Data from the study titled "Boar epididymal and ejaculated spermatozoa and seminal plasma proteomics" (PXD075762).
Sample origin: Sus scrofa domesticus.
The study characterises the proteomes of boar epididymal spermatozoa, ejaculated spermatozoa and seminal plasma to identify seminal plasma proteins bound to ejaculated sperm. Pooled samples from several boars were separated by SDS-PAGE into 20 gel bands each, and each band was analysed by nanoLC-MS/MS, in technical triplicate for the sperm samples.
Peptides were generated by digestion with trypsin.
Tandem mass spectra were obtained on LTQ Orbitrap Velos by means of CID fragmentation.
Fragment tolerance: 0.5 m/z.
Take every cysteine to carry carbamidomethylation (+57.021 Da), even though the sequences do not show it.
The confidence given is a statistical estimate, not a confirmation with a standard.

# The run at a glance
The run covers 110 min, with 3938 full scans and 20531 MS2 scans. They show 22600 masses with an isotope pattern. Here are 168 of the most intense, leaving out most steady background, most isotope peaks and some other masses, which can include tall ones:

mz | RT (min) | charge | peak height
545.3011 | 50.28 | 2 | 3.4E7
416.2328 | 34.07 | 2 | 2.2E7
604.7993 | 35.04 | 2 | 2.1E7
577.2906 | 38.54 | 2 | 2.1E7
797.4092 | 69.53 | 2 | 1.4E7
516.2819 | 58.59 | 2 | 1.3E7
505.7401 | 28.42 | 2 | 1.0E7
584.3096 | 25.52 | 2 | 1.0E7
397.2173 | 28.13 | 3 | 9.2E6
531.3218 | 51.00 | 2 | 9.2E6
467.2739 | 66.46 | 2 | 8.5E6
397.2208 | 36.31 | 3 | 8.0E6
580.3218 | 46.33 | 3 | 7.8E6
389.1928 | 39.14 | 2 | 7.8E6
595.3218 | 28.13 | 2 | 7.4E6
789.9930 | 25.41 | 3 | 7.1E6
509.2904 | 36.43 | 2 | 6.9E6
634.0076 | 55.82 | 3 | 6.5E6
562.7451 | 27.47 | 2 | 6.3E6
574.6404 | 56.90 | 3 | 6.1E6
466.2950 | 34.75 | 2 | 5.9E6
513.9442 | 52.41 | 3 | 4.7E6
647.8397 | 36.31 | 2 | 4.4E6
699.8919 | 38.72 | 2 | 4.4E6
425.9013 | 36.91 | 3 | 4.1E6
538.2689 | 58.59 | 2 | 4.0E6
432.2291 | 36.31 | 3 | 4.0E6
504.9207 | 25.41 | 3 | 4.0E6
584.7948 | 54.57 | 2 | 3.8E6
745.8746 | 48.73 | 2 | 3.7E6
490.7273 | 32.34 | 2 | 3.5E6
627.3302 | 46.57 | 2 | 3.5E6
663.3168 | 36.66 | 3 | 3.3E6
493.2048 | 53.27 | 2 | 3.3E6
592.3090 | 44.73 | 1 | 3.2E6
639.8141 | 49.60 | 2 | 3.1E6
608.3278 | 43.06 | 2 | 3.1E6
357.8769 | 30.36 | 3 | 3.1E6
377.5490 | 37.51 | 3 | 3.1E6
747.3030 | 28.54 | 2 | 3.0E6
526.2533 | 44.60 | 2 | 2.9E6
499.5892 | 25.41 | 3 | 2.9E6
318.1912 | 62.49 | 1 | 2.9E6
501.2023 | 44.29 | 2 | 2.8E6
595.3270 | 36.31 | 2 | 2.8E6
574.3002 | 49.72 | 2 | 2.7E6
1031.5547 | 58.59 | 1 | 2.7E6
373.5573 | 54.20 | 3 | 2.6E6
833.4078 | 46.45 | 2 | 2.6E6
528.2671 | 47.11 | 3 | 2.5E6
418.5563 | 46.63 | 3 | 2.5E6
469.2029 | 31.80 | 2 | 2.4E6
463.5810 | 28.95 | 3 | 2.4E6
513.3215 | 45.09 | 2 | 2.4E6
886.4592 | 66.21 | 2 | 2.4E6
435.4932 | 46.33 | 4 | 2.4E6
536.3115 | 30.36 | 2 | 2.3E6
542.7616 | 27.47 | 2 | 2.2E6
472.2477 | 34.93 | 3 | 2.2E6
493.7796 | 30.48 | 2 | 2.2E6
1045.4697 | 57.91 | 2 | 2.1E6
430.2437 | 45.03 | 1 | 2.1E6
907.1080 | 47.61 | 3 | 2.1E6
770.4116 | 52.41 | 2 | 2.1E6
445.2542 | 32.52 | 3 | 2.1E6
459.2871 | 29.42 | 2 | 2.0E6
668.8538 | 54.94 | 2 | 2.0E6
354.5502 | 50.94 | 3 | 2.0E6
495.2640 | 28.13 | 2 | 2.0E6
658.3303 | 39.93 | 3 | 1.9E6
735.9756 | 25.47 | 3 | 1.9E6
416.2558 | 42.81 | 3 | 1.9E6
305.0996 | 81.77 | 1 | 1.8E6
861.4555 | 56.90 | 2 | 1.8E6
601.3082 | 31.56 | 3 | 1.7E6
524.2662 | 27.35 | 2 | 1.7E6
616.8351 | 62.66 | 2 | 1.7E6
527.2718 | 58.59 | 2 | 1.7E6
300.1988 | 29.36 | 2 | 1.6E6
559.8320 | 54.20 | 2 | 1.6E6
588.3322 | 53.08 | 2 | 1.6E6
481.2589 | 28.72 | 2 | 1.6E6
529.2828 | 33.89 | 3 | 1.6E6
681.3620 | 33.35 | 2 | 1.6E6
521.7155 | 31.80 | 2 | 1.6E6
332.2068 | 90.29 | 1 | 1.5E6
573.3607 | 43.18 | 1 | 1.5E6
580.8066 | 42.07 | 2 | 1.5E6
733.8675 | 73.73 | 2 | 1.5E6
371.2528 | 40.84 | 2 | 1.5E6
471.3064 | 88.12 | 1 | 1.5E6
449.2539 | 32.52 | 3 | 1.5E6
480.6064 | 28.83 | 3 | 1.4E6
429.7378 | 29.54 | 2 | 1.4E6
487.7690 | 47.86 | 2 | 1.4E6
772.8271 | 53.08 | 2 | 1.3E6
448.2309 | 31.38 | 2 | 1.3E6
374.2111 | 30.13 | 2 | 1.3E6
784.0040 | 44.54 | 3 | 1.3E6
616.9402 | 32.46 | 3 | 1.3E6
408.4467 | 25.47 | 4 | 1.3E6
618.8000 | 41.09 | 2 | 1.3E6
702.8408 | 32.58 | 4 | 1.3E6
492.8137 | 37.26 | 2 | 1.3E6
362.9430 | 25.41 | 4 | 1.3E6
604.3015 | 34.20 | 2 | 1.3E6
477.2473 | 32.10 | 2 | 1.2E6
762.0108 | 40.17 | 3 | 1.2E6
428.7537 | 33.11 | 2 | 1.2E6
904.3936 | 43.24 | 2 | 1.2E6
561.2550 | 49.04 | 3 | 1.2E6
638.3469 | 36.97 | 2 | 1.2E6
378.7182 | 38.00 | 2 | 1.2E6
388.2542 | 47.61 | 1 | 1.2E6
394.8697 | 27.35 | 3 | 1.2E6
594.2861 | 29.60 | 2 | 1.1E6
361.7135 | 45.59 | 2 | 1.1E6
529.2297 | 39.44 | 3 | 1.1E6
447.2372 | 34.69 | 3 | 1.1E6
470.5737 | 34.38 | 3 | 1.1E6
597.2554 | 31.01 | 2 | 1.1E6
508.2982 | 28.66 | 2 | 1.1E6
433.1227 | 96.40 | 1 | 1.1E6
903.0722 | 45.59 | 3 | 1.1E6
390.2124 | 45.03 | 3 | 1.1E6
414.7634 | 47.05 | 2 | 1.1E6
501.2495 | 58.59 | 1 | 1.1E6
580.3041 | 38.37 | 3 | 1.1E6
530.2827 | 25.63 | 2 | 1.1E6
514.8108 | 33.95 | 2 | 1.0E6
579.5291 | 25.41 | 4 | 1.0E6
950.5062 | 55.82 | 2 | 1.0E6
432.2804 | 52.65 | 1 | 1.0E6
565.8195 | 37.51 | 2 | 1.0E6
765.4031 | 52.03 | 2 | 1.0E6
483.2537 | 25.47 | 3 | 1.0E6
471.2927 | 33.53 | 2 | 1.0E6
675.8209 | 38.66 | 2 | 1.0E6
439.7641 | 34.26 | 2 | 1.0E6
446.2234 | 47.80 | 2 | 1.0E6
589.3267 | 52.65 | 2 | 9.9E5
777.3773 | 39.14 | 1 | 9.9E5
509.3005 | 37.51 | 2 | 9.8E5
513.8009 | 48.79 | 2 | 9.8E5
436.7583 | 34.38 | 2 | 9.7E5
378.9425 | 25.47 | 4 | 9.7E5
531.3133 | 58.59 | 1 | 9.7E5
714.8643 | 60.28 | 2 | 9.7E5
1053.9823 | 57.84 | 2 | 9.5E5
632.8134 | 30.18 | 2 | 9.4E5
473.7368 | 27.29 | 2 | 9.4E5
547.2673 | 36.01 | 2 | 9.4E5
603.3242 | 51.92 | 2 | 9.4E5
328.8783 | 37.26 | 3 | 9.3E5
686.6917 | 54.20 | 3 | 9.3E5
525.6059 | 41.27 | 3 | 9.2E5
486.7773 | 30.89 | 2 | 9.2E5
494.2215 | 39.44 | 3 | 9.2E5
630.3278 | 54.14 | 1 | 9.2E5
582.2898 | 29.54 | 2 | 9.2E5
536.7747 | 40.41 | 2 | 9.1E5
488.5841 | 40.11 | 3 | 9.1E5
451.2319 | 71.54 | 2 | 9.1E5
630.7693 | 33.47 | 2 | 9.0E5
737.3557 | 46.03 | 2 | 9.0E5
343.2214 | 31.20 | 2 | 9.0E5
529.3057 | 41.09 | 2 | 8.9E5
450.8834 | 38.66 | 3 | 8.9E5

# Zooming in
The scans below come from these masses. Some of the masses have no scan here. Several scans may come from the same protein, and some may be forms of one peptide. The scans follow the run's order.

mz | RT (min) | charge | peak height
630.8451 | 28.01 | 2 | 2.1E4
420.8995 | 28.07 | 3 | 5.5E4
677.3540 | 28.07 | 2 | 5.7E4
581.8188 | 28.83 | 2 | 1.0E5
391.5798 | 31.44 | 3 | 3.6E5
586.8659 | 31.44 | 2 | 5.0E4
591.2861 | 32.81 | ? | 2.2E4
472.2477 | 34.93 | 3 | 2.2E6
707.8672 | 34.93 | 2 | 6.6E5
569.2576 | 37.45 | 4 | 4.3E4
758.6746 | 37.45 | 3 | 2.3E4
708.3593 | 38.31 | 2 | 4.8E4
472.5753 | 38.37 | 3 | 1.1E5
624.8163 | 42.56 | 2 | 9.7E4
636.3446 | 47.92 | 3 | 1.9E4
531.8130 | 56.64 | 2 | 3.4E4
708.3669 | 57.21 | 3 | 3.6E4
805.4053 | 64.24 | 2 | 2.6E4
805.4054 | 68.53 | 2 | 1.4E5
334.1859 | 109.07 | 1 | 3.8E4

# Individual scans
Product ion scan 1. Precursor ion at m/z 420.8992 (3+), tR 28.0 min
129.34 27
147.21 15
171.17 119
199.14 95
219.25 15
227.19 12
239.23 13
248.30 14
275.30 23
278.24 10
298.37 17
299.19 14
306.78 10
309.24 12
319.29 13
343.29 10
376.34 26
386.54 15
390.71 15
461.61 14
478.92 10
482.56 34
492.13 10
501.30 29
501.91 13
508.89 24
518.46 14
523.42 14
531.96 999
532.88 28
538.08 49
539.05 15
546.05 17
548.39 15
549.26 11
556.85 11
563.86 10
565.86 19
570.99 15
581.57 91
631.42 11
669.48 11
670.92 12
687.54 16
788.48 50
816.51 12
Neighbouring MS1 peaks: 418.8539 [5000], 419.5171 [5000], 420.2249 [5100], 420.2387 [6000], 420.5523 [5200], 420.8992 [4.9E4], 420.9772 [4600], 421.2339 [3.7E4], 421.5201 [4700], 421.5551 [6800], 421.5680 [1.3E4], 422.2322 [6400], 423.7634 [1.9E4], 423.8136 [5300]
Peptide call: VVVFEGEPEKK
Match probability: 99%
Fragment annotation: [(171.17, "a2"), (199.14, "b2"), (275.30, "y2"), (482.56, "y8++"), (501.30, "y4"), (531.96, "y9++"), (581.57, "y10++")]

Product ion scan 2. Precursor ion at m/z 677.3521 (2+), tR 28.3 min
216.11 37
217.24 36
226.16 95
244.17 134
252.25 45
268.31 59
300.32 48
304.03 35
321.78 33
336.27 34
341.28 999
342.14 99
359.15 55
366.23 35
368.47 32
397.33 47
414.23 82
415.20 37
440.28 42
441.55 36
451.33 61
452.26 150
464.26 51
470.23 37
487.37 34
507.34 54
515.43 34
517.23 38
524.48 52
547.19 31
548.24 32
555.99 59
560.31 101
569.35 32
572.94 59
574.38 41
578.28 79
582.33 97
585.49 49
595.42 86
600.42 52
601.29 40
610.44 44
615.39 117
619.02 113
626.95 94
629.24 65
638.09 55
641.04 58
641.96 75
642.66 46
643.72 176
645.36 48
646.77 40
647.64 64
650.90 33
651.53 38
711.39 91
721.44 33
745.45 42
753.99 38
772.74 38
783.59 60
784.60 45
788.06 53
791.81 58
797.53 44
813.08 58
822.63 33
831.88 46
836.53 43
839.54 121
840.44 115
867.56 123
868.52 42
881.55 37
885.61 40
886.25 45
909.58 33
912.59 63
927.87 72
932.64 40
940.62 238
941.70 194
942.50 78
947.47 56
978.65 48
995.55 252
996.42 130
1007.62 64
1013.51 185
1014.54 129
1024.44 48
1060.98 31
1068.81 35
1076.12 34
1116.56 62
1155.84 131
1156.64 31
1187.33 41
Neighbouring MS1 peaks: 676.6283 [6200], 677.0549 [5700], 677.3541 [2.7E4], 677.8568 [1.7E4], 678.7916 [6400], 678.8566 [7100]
Peptide call: TPSQTQELQPPK
Match probability: 99%
Fragment annotation: [(226.16, "y2-H2O"), (244.17, "y2"), (341.28, "y3"), (414.23, "b4"), (451.33, "y4-H2O"), (452.26, "y4-NH3"), (487.37, "a5"), (515.43, "b5"), (582.33, "y5"), (615.39, "a6"), (626.95, "y11++"), (711.39, "y6"), (839.54, "y7"), (867.56, "b8-H2O"), (885.61, "b8"), (940.62, "y8"), (995.55, "b9-H2O"), (996.42, "b9-H2O 13C"), (1013.51, "b9"), (1014.54, "b9 13C"), (1155.84, "y10"), (1156.64, "y10 13C")]

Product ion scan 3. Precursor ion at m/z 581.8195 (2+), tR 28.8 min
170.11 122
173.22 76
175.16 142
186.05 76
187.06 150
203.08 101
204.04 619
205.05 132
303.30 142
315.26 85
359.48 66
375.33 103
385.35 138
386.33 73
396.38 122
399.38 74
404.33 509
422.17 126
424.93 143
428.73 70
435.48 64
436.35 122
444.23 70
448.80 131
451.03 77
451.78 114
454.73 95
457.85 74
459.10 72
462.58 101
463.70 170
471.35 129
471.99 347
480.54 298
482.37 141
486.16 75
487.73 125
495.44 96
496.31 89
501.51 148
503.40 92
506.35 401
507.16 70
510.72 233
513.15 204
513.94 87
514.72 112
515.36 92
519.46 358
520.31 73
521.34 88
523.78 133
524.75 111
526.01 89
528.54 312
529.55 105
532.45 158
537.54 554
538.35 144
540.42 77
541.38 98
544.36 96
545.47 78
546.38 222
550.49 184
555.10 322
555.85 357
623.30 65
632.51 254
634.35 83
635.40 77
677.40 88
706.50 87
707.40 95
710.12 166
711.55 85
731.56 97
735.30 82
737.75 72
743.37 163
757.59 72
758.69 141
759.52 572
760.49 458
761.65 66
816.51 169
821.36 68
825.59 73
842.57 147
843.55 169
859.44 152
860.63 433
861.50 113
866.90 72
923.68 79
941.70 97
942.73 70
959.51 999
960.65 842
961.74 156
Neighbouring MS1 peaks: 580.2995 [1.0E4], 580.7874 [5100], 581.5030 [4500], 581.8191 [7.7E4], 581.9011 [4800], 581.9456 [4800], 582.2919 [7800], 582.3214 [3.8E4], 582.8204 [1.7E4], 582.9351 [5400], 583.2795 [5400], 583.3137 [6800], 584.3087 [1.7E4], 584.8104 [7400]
Peptide call: TTTVKEVTVNA
Match probability: 99%
Fragment annotation: [(175.16, "a2"), (203.08, "b2"), (204.04, "y2"), (303.30, "y3"), (375.33, "a4"), (385.35, "b4-H2O"), (404.33, "y4"), (503.40, "y5"), (537.54, "b10++"), (632.51, "y6"), (759.52, "b7"), (760.49, "y7"), (761.65, "y7 13C"), (842.57, "b8-H2O or y8-NH3"), (843.55, "b8-NH3"), (859.44, "y8"), (860.63, "b8"), (861.50, "b8 13C"), (941.70, "b9-H2O"), (942.73, "b9-H2O 13C"), (959.51, "b9"), (960.65, "y9"), (961.74, "y9 13C")]

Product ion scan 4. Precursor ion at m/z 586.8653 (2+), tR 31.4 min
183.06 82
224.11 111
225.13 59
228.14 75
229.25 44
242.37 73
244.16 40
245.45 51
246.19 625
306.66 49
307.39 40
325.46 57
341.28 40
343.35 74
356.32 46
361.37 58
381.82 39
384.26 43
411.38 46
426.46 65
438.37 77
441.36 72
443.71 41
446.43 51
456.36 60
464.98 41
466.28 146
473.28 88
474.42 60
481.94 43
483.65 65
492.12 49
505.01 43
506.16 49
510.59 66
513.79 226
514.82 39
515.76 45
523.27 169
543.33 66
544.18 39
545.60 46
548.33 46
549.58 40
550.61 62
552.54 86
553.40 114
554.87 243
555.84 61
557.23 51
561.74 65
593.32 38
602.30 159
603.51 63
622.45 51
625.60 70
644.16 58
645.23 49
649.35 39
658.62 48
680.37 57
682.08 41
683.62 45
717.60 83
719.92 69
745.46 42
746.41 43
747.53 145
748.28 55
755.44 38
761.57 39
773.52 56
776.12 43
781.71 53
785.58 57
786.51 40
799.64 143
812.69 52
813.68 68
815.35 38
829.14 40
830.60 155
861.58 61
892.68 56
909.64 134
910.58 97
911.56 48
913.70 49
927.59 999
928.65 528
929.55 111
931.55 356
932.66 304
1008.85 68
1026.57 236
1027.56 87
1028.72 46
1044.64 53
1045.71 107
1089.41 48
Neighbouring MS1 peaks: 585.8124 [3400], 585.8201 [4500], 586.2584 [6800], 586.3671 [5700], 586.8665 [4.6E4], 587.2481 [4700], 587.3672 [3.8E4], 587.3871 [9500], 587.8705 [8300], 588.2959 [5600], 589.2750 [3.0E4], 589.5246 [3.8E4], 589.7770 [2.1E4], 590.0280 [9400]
Peptide call: KLTLDKLDVK
Match probability: 99%
Fragment annotation: [(224.11, "b2-H2O"), (228.14, "y2-H2O"), (246.19, "y2"), (438.37, "b4-H2O"), (466.28, "y8++"), (513.79, "b9++ or y9-H2O++"), (523.27, "y9++"), (553.40, "b5-H2O"), (602.30, "y5"), (717.60, "y6"), (830.60, "y7"), (909.64, "b8-H2O"), (927.59, "b8"), (928.65, "b8 13C"), (931.55, "y8"), (1026.57, "b9"), (1027.56, "b9 13C"), (1044.64, "y9")]

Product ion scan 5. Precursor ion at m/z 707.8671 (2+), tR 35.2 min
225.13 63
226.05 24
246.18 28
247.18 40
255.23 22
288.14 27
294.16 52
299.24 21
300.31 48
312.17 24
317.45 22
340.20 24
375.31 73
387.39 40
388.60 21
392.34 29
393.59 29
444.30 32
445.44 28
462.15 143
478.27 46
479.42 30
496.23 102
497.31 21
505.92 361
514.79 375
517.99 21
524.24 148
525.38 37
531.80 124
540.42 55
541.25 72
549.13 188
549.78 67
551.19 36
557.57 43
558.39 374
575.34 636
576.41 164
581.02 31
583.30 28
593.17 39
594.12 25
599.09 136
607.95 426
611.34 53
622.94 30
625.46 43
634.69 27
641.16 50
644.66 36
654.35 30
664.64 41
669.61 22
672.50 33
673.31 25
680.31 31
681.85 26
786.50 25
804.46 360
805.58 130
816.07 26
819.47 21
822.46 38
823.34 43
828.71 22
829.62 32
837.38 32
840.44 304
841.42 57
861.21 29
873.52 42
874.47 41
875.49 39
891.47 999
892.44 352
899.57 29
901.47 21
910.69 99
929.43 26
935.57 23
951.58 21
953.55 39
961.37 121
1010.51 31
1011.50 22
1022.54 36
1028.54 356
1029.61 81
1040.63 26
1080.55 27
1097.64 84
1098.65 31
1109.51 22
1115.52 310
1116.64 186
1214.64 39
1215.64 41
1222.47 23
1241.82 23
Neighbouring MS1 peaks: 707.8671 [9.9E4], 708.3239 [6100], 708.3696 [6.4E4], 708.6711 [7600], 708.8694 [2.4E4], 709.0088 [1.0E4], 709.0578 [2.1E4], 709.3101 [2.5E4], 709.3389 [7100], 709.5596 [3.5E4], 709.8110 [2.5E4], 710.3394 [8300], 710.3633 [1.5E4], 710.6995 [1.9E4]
Peptide call: SLVSHSNDLSSLR
Match probability: 99%
Fragment annotation: [(288.14, "y2"), (300.31, "b3"), (375.31, "y3"), (387.39, "b4"), (444.30, "y4-H2O"), (462.15, "y4"), (496.23, "a5"), (505.92, "y9-H2O++"), (514.79, "y9++"), (524.24, "b5"), (525.38, "b5 13C"), (558.39, "y10++"), (575.34, "y5"), (576.41, "y5 13C"), (583.30, "a6"), (599.09, "y11-H2O++"), (607.95, "y11++"), (611.34, "b6"), (786.50, "y7-H2O"), (804.46, "y7"), (805.58, "y7 13C"), (822.46, "b8-H2O"), (823.34, "b8-NH3"), (840.44, "b8"), (841.42, "b8 13C"), (873.52, "y8-H2O"), (891.47, "y8"), (892.44, "y8 13C"), (953.55, "b9"), (1010.51, "y9-H2O"), (1022.54, "b10-H2O"), (1028.54, "y9"), (1029.61, "y9 13C"), (1040.63, "b10"), (1097.64, "y10-H2O"), (1098.65, "y10-H2O 13C"), (1109.51, "b11-H2O"), (1115.52, "y10"), (1116.64, "y10 13C"), (1214.64, "y11")]

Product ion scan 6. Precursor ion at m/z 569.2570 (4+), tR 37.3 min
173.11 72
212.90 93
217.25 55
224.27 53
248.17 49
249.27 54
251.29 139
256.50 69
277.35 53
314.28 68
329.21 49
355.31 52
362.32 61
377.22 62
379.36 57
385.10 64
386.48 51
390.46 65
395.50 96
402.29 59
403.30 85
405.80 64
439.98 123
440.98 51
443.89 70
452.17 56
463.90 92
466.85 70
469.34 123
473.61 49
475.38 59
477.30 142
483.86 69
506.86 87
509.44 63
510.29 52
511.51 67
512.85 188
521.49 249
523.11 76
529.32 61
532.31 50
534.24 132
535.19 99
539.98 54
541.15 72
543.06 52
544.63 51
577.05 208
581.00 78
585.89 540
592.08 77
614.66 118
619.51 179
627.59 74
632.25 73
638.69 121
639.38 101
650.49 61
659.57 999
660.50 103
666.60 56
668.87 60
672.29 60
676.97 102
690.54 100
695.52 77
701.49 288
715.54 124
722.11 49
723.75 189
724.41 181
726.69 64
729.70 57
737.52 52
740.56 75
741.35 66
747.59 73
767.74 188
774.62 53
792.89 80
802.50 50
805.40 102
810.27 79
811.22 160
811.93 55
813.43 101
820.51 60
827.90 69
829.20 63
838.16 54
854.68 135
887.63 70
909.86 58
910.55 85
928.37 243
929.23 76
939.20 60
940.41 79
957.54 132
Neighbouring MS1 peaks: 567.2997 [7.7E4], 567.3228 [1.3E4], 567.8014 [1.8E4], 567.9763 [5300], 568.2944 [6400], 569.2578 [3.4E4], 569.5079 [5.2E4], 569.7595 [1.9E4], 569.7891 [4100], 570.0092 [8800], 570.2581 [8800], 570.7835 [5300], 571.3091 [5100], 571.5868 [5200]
Peptide call: TASCFSSSEFEDVNSHVSKR
Match probability: 99%
Fragment annotation: [(173.11, "b2"), (463.90, "y8++"), (521.49, "y9++"), (585.89, "y10++"), (659.57, "y11++"), (701.49, "y18+++"), (723.75, "y12++"), (767.74, "y13++"), (811.22, "y14++"), (854.68, "y15++"), (928.37, "y16++"), (957.54, "b9")]

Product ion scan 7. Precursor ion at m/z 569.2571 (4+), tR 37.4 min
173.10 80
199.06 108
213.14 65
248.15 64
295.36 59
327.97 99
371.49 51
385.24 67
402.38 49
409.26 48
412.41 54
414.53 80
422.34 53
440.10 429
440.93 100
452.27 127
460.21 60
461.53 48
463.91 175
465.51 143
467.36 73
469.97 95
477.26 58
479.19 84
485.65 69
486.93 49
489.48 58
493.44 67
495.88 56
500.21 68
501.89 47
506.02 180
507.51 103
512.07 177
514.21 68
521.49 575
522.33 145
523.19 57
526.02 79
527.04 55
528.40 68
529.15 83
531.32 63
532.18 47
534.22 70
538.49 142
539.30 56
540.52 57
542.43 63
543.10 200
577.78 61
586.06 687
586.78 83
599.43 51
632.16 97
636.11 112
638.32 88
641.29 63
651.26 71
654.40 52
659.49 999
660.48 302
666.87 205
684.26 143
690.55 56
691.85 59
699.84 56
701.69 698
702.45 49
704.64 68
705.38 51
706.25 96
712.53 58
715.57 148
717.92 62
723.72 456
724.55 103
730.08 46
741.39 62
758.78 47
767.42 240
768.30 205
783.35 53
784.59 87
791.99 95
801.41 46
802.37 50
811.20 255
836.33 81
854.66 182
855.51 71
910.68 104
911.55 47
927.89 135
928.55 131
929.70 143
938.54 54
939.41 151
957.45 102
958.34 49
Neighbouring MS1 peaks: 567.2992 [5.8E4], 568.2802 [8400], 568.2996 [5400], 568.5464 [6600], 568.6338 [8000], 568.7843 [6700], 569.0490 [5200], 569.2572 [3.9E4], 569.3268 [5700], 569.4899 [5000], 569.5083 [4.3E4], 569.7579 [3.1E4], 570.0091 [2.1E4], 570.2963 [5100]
Same precursor as scan 6 and at about the same time. Recurring here: scan 6's y10++, y11++, y12++, y13++, y14++, y15++, y16++ and y18+++.
Peptide call: TASCFSSSEFEDVNSHVSKR
Match probability: 99%
Fragment annotation: [(173.10, "b2"), (440.10, "y11+++"), (463.91, "y8++"), (512.07, "y13+++"), (521.49, "y9++"), (586.06, "y10++"), (654.40, "b6"), (659.49, "y11++"), (701.69, "y18+++"), (723.72, "y12++"), (741.39, "b7"), (767.42, "y13++"), (811.20, "y14++"), (854.66, "y15++"), (927.89, "y16++"), (939.41, "b9-H2O"), (957.45, "b9"), (958.34, "b9 13C")]

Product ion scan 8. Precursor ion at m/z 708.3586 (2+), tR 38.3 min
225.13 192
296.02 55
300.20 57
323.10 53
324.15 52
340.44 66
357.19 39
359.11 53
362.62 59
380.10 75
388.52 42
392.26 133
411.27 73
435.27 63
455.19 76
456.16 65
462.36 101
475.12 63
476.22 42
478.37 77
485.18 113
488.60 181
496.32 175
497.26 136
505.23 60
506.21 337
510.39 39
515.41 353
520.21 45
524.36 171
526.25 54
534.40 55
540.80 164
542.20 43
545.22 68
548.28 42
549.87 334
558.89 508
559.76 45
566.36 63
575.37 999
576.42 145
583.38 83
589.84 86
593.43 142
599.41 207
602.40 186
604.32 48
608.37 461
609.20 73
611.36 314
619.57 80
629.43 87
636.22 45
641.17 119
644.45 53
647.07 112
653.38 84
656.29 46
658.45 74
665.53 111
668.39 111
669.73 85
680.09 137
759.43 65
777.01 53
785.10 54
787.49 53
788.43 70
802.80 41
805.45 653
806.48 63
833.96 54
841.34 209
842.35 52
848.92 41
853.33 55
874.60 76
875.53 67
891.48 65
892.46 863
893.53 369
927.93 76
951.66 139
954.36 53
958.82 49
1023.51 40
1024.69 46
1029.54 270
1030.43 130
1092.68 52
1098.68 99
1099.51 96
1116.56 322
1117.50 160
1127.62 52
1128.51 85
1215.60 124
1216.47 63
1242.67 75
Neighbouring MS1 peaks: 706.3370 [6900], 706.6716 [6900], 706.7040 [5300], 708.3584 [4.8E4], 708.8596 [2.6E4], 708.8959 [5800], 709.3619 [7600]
Against scan 5, this peptide measures about 0.98 Da heavier. The peaks in common include scan 5's b3, b5, b6, y4, y5, y10++ and y11++.
Peptide call: SLVSHSN[Deamidated]DLSSLR
Match probability: 85%
Fragment annotation: [(300.20, "b3"), (357.19, "y3-H2O"), (462.36, "y4"), (496.32, "a5"), (506.21, "b5-H2O"), (515.41, "y9++"), (524.36, "b5"), (549.87, "y10-H2O++"), (558.89, "y10++"), (575.37, "y5"), (576.42, "y5 13C"), (583.38, "a6"), (593.43, "b6-H2O"), (608.37, "y11++"), (611.36, "b6"), (787.49, "y7-H2O"), (788.43, "y7-NH3"), (805.45, "y7"), (806.48, "y7 13C"), (841.34, "b8"), (842.35, "b8 13C"), (892.46, "y8"), (893.53, "y8 13C"), (1023.51, "b10-H2O"), (1029.54, "y9"), (1030.43, "y9 13C"), (1116.56, "y10"), (1117.50, "y10 13C"), (1128.51, "b11"), (1215.60, "y11"), (1216.47, "y11 13C")]

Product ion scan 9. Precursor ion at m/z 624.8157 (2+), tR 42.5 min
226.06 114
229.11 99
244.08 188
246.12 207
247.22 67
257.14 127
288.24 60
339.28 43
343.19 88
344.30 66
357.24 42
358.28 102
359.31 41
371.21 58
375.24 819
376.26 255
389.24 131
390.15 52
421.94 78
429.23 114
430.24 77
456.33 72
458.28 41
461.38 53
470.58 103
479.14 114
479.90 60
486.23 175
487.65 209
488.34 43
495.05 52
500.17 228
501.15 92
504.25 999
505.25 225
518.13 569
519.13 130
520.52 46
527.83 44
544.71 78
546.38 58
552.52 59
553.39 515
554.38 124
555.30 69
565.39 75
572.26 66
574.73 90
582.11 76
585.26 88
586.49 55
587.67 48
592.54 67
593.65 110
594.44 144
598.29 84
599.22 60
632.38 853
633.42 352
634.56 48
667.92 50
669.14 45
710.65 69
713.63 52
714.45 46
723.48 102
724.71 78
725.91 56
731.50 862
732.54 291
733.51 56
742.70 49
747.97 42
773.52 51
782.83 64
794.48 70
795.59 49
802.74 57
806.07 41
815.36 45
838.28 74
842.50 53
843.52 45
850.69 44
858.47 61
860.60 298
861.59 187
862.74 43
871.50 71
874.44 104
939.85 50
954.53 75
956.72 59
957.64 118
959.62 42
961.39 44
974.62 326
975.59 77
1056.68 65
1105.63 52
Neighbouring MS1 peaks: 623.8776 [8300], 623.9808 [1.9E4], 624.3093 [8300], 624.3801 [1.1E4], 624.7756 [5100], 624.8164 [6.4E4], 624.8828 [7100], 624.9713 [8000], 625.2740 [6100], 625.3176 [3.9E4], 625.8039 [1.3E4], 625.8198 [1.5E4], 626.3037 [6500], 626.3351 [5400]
Peptide call: [Acetyl]-TMNEVKESLR
Match probability: 99%
Fragment annotation: [(257.14, "b2-H2O"), (288.24, "y2"), (358.28, "y3-NH3"), (371.21, "b3-H2O"), (375.24, "y3"), (376.26, "y3 13C"), (389.24, "b3"), (486.23, "y4-H2O"), (500.17, "b4-H2O"), (504.25, "y4"), (505.25, "y4 13C"), (518.13, "b4"), (519.13, "b4 13C"), (553.39, "y9++"), (632.38, "y5"), (633.42, "y5 13C"), (731.50, "y6"), (732.54, "y6 13C"), (842.50, "y7-H2O"), (860.60, "y7"), (861.59, "y7 13C"), (874.44, "b7"), (961.39, "b8"), (974.62, "y8"), (975.59, "y8 13C"), (1105.63, "y9")]

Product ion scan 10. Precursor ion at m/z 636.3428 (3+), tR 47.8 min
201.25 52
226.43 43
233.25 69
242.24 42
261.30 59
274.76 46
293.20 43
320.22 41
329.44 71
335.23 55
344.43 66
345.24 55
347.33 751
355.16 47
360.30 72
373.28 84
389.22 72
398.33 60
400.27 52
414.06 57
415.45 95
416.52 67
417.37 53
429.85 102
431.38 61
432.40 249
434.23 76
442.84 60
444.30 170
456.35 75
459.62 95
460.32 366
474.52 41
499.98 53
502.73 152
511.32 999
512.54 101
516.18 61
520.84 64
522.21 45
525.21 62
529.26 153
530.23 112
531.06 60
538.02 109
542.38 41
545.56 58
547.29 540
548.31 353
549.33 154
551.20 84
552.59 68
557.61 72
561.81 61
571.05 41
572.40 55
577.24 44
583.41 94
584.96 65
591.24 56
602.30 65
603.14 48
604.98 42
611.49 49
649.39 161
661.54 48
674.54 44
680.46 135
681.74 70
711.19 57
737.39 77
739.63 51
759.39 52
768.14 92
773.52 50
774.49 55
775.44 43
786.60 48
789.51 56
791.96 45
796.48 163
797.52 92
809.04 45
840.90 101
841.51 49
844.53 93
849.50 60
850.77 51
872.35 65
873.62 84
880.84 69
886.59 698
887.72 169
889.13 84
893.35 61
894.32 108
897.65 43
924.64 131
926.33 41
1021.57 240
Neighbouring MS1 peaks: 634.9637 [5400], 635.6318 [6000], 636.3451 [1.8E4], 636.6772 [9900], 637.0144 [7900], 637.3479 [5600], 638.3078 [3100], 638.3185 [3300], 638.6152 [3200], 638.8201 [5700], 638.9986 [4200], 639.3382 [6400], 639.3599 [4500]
Peptide call: GKKGVLFGVPGAFTPGCSK
Match probability: 99%
Fragment annotation: [(511.32, "y10++"), (548.31, "y5"), (549.33, "y5 13C"), (583.41, "b6"), (649.39, "y6"), (680.46, "b14++"), (796.48, "y7"), (849.50, "y8-H2O"), (886.59, "b9"), (887.72, "b9 13C"), (924.64, "y9"), (1021.57, "y10")]

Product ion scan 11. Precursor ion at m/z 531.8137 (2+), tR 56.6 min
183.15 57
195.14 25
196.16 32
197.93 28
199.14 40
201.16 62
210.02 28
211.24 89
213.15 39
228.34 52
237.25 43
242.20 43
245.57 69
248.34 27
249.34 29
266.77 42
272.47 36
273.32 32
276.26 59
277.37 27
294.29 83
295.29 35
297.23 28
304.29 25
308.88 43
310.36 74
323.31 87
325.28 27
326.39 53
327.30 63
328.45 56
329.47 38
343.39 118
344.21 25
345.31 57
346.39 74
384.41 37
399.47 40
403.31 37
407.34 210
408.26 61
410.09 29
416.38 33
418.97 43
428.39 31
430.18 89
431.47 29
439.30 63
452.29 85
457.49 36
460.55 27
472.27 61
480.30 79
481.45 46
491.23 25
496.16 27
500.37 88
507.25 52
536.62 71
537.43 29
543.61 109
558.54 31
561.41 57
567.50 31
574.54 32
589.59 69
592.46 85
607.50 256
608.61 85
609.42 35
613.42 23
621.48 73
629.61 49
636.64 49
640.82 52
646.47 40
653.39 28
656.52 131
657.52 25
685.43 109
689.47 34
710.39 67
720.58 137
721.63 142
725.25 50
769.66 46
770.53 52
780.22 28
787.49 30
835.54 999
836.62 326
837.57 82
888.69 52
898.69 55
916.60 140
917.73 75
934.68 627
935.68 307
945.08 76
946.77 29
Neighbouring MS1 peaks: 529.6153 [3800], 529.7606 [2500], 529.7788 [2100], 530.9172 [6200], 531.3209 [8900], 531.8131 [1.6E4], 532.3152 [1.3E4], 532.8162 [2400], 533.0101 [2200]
Peptide call: KVN[Deamidated]LAELFK
Match probability: 99%
Fragment annotation: [(211.24, "b2-NH3"), (228.34, "b2"), (294.29, "y2"), (325.28, "b3-H2O"), (326.39, "b3-NH3"), (343.39, "b3"), (407.34, "y3"), (408.26, "y3 13C"), (607.50, "y5"), (608.61, "y5 13C"), (656.52, "b6"), (657.52, "b6 13C"), (720.58, "y6"), (769.66, "b7"), (835.54, "y7"), (836.62, "y7 13C"), (898.69, "b8-H2O"), (916.60, "b8"), (934.68, "y8"), (935.68, "y8 13C")]

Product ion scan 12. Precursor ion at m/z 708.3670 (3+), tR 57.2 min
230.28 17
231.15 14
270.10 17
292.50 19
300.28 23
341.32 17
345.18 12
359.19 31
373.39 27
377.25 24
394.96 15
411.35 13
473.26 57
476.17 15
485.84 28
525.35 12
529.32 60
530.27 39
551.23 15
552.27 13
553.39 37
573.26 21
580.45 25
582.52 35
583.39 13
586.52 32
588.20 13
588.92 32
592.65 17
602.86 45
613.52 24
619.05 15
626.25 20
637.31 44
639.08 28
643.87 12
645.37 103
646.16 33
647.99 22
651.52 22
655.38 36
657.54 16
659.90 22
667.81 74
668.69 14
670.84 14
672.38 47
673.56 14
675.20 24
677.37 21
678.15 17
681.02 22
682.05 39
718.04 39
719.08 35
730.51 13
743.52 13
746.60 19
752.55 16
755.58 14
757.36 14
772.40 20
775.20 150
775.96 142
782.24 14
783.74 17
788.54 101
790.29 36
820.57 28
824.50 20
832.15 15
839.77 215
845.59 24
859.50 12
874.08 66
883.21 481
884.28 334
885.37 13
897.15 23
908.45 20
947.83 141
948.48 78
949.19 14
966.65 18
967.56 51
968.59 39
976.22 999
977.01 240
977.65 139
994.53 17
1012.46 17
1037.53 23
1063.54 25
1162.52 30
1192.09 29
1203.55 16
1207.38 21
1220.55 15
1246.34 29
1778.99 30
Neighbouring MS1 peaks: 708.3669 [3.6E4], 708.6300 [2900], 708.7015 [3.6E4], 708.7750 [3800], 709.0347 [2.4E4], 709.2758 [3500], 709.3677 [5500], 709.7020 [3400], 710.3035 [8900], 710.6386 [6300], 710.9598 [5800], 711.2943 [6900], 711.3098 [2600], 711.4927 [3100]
Peptide call: TAGESENTYILRPIFQQR
Match probability: 99%
Fragment annotation: [(359.19, "b4"), (529.32, "y8++"), (645.37, "y16-H2O+++ or y16-NH3+++"), (672.38, "b7-NH3"), (673.56, "b7-NH3 13C"), (718.04, "y11++"), (775.20, "y12++"), (788.54, "y6"), (790.29, "b8"), (839.77, "y13++"), (874.08, "y14-H2O++"), (883.21, "y14++"), (947.83, "y15++"), (976.22, "y16++"), (1162.52, "b11-NH3")]

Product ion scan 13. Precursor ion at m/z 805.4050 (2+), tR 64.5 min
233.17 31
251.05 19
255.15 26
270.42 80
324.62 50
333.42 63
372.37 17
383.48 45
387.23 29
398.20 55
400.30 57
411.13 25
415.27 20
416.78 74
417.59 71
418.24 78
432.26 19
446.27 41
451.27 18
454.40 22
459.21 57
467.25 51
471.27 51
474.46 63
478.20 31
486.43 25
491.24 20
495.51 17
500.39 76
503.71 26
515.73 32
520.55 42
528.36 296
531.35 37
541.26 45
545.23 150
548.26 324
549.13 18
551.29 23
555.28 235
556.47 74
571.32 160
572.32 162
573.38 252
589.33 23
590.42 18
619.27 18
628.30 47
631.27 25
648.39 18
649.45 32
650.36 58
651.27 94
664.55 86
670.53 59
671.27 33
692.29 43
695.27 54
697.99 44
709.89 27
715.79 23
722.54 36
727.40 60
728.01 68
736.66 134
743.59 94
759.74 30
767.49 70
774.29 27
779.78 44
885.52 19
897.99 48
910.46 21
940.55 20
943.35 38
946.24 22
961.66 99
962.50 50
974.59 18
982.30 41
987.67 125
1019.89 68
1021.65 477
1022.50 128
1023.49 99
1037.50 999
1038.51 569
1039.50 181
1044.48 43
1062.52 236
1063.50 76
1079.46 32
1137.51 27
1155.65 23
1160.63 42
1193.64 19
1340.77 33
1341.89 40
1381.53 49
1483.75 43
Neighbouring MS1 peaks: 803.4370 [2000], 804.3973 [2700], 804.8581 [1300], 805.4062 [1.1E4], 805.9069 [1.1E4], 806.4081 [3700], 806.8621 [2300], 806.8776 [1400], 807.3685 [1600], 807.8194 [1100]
Peptide call: GVLFGVP[Oxidation]GAFTPGCSK
Match probability: 65%
Fragment annotation: [(270.42, "b3"), (446.27, "a5"), (451.27, "y4"), (474.46, "b5"), (545.23, "a6"), (548.26, "y5"), (549.13, "y5 13C"), (555.28, "b6-H2O"), (556.47, "b6-H2O 13C"), (573.38, "b6"), (631.27, "y6-H2O"), (649.45, "y6"), (743.59, "b8"), (961.66, "b10"), (962.50, "b10 13C"), (1037.50, "y10"), (1038.51, "y10 13C"), (1044.48, "b11-H2O"), (1062.52, "b11"), (1063.50, "b11 13C"), (1340.77, "y13")]

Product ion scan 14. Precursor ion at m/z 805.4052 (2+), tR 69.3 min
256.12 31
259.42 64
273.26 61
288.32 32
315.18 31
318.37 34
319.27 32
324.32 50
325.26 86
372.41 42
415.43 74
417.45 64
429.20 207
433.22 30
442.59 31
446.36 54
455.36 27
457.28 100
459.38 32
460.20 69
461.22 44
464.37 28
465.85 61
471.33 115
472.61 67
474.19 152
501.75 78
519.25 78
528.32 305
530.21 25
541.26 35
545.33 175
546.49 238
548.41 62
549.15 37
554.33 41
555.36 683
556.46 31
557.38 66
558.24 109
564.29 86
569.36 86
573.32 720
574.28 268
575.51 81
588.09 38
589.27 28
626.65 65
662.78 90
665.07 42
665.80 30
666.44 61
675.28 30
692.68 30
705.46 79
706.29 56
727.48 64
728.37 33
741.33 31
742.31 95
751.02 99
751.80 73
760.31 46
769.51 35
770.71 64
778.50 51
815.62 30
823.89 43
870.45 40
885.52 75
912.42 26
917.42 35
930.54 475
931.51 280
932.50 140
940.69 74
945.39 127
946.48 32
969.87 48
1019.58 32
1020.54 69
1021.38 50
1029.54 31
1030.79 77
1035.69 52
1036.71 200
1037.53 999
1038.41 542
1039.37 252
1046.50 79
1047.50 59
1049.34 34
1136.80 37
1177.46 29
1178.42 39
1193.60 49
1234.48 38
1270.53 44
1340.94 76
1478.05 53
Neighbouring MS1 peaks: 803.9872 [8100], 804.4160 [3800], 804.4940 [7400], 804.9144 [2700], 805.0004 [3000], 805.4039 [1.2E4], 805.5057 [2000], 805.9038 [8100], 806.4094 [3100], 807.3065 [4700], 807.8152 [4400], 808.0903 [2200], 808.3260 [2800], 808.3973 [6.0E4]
Peptide call: GVLFGVPGAFTP[Oxidation]GCSK
Match probability: 70%
Fragment annotation: [(446.36, "a5"), (474.19, "b5"), (545.33, "a6"), (555.36, "b6-H2O"), (556.46, "b6-H2O 13C"), (564.29, "y5"), (573.32, "b6"), (574.28, "b6 13C"), (945.39, "b10"), (946.48, "b10 13C"), (1037.53, "y10"), (1038.41, "y10 13C"), (1046.50, "b11"), (1047.50, "b11 13C"), (1193.60, "y12")]

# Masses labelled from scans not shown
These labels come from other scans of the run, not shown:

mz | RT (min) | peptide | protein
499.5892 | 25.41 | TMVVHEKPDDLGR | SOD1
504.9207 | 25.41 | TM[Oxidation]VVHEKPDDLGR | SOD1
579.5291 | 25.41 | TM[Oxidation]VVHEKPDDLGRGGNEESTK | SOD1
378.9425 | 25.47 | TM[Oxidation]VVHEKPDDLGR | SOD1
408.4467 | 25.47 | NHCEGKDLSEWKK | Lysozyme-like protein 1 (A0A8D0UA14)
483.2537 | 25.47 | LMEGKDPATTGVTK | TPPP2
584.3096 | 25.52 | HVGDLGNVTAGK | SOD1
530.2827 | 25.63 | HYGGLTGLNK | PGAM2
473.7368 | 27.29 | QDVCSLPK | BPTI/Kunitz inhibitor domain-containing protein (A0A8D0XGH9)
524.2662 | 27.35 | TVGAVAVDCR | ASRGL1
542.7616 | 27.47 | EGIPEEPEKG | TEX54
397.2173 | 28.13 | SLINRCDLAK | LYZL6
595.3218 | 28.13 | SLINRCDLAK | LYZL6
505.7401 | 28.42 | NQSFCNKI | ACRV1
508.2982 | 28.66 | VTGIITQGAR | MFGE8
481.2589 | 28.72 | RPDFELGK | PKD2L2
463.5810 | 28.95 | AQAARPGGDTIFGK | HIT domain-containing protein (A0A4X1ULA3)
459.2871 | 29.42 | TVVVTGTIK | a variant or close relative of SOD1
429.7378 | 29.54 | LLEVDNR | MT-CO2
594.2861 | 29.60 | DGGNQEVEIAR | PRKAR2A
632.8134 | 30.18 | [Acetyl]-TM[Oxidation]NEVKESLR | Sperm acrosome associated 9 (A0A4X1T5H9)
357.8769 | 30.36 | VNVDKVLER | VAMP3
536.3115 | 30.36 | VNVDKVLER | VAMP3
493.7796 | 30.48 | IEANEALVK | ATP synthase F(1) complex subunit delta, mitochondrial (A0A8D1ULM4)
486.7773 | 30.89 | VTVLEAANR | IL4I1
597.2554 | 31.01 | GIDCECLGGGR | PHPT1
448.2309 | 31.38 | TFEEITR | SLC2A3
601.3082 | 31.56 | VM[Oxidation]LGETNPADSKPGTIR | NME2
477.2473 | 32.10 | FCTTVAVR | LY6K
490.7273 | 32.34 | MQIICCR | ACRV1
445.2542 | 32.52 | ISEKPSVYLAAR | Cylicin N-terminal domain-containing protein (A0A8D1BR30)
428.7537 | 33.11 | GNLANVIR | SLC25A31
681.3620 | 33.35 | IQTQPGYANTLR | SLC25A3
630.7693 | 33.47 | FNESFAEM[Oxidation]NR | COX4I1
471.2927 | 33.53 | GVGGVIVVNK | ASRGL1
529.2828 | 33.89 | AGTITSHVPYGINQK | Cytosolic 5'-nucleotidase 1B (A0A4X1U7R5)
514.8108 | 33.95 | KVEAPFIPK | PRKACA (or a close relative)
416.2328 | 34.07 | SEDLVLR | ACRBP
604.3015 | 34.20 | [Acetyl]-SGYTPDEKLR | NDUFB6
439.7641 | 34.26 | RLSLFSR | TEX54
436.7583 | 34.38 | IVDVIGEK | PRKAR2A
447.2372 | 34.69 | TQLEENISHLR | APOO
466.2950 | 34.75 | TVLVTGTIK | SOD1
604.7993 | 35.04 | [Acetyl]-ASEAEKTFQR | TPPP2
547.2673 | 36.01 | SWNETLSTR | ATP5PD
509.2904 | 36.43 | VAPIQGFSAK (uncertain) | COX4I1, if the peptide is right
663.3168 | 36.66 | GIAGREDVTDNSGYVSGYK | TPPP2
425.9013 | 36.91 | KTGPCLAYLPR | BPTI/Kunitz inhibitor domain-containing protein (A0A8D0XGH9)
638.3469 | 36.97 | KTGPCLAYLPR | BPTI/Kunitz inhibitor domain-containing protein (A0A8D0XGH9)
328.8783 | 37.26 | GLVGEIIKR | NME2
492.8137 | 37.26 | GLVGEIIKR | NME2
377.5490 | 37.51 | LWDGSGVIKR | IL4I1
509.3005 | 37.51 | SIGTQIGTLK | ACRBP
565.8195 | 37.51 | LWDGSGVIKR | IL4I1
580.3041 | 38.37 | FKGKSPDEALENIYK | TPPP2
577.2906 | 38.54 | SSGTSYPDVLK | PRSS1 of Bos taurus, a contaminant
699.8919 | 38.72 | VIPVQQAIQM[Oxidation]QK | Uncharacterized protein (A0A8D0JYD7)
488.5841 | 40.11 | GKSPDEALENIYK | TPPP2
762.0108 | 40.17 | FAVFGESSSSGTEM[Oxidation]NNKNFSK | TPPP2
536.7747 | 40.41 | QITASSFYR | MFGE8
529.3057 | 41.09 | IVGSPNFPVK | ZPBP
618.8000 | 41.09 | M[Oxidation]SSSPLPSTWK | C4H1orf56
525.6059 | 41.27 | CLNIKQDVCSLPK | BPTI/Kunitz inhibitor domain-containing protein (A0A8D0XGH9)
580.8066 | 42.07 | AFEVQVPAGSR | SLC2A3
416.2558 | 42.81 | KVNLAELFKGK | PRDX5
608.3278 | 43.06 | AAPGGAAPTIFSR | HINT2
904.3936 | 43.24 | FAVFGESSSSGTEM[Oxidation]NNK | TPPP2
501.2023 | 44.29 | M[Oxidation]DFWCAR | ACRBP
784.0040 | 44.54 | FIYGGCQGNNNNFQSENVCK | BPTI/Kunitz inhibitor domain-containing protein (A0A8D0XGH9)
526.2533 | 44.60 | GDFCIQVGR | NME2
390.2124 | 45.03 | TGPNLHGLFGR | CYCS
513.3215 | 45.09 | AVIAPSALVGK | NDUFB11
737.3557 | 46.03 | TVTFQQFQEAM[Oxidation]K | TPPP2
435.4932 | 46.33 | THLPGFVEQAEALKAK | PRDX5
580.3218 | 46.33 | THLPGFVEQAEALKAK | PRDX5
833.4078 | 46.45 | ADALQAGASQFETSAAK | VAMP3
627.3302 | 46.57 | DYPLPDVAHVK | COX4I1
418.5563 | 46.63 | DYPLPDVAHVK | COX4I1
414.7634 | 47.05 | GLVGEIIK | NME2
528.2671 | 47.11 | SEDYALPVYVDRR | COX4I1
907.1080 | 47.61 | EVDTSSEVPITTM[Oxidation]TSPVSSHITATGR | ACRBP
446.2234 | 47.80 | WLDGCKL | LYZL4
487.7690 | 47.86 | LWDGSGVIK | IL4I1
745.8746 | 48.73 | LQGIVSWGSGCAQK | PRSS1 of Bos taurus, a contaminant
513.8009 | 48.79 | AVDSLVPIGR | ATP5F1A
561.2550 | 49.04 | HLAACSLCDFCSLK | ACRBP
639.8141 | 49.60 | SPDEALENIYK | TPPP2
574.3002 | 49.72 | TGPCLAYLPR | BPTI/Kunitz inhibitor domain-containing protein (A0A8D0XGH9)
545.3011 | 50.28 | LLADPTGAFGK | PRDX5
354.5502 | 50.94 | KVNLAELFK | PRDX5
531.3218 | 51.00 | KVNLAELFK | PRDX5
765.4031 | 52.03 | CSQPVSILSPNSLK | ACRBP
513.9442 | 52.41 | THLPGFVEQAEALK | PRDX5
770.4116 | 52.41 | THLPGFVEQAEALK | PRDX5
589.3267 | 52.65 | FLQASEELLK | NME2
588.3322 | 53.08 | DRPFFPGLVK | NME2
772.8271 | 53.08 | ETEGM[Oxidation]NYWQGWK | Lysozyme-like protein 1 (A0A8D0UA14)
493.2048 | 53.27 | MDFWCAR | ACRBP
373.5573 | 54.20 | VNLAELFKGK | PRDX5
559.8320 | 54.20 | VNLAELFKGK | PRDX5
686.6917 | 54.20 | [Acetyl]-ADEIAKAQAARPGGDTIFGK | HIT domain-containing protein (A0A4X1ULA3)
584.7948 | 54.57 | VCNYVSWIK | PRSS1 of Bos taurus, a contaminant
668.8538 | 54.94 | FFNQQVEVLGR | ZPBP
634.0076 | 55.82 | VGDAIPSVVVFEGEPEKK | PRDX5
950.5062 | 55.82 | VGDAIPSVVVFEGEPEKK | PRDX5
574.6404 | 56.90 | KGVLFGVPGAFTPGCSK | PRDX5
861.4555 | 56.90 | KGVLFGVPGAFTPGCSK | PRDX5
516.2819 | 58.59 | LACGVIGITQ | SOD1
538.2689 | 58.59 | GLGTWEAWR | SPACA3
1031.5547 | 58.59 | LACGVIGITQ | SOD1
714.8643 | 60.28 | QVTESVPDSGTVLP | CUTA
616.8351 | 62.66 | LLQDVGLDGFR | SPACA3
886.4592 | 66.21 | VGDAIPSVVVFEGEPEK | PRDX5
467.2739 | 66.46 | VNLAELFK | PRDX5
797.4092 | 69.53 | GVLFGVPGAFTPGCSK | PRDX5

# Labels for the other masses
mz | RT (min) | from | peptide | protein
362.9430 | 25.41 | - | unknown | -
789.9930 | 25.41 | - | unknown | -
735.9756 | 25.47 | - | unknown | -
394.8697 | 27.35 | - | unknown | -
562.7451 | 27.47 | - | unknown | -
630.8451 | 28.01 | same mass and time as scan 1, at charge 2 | VVVFEGEPEKK | PRDX5
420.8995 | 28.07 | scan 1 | VVVFEGEPEKK | PRDX5
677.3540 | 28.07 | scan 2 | TPSQTQELQPPK | TEX48
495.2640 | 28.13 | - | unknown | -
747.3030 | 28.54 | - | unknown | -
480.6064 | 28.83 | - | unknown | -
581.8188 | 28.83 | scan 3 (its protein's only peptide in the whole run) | TTTVKEVTVNA | Uncharacterized protein (A0A4X1SHG0) (rests on one peptide)
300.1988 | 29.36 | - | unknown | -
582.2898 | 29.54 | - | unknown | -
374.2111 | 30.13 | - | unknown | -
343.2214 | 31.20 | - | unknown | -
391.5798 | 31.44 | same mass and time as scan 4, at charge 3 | KLTLDKLDVK | PGK2 (or a close relative)
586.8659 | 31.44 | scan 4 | KLTLDKLDVK | PGK2 (or a close relative)
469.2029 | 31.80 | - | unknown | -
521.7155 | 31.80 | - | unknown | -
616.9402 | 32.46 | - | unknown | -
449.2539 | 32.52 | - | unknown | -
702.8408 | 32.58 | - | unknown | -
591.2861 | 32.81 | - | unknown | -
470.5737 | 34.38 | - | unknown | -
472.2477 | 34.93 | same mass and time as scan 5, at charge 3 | SLVSHSNDLSSLR | Sperm acrosome associated 9 (A0A4X1T5H9)
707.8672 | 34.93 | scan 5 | SLVSHSNDLSSLR | Sperm acrosome associated 9 (A0A4X1T5H9)
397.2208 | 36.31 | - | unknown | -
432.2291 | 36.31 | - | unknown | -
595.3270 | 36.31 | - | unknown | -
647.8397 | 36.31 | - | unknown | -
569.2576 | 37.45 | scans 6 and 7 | TASCFSSSEFEDVNSHVSKR | TEX48
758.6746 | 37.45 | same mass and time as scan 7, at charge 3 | TASCFSSSEFEDVNSHVSKR | TEX48
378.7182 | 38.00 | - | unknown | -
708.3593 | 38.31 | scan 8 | SLVSHSN[Deamidated]DLSSLR | Sperm acrosome associated 9 (A0A4X1T5H9)
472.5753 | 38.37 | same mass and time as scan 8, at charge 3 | SLVSHSN[Deamidated]DLSSLR | Sperm acrosome associated 9 (A0A4X1T5H9)
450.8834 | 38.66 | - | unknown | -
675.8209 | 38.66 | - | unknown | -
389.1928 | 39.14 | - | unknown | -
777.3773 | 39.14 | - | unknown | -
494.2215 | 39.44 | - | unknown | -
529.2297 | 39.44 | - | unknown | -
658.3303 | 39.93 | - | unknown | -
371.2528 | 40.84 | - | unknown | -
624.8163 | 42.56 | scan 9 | [Acetyl]-TMNEVKESLR | Sperm acrosome associated 9 (A0A4X1T5H9)
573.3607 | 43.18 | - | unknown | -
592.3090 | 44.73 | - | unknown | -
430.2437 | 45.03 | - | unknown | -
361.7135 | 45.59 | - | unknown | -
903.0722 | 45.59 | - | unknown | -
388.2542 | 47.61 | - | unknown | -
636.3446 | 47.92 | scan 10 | GKKGVLFGVPGAFTPGCSK | PRDX5
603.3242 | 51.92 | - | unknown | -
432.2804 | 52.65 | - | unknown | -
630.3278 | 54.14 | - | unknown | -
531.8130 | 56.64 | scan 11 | KVN[Deamidated]LAELFK | PRDX5
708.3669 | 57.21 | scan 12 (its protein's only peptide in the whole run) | TAGESENTYILRPIFQQR | DYNLT2B (rests on one peptide)
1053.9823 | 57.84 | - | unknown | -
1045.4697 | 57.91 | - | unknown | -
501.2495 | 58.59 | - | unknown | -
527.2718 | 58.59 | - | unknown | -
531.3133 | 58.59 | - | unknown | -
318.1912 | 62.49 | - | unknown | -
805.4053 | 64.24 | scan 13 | GVLFGVP[Oxidation]GAFTPGCSK (uncertain) | PRDX5, if the peptide is right
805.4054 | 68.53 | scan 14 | GVLFGVPGAFTP[Oxidation]GCSK (uncertain) | PRDX5, if the peptide is right
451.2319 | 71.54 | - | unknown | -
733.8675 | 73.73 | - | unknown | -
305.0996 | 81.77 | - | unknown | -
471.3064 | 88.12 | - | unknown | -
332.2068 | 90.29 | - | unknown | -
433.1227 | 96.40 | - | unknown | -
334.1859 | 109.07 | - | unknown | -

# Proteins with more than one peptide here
- Scans 1, 10 and 11: 3 peptides of Peroxiredoxin-5 (PRDX5, A0A8D1M4N8). These scans cover residues 13-50 of its 162 residues. Scans 13 and 14 may belong here too.
- Scans 2, 6 and 7: 2 peptides of Testis expressed 48 (TEX48, A0A8D0RZV3). These scans cover residues 30-41 and 75-94 of its 119 residues.
- Scans 5, 8 and 9: 2 peptides of Sperm acrosome associated 9 (A0A4X1T5H9). These scans cover residues 2-11 and 104-116 of its 223 residues.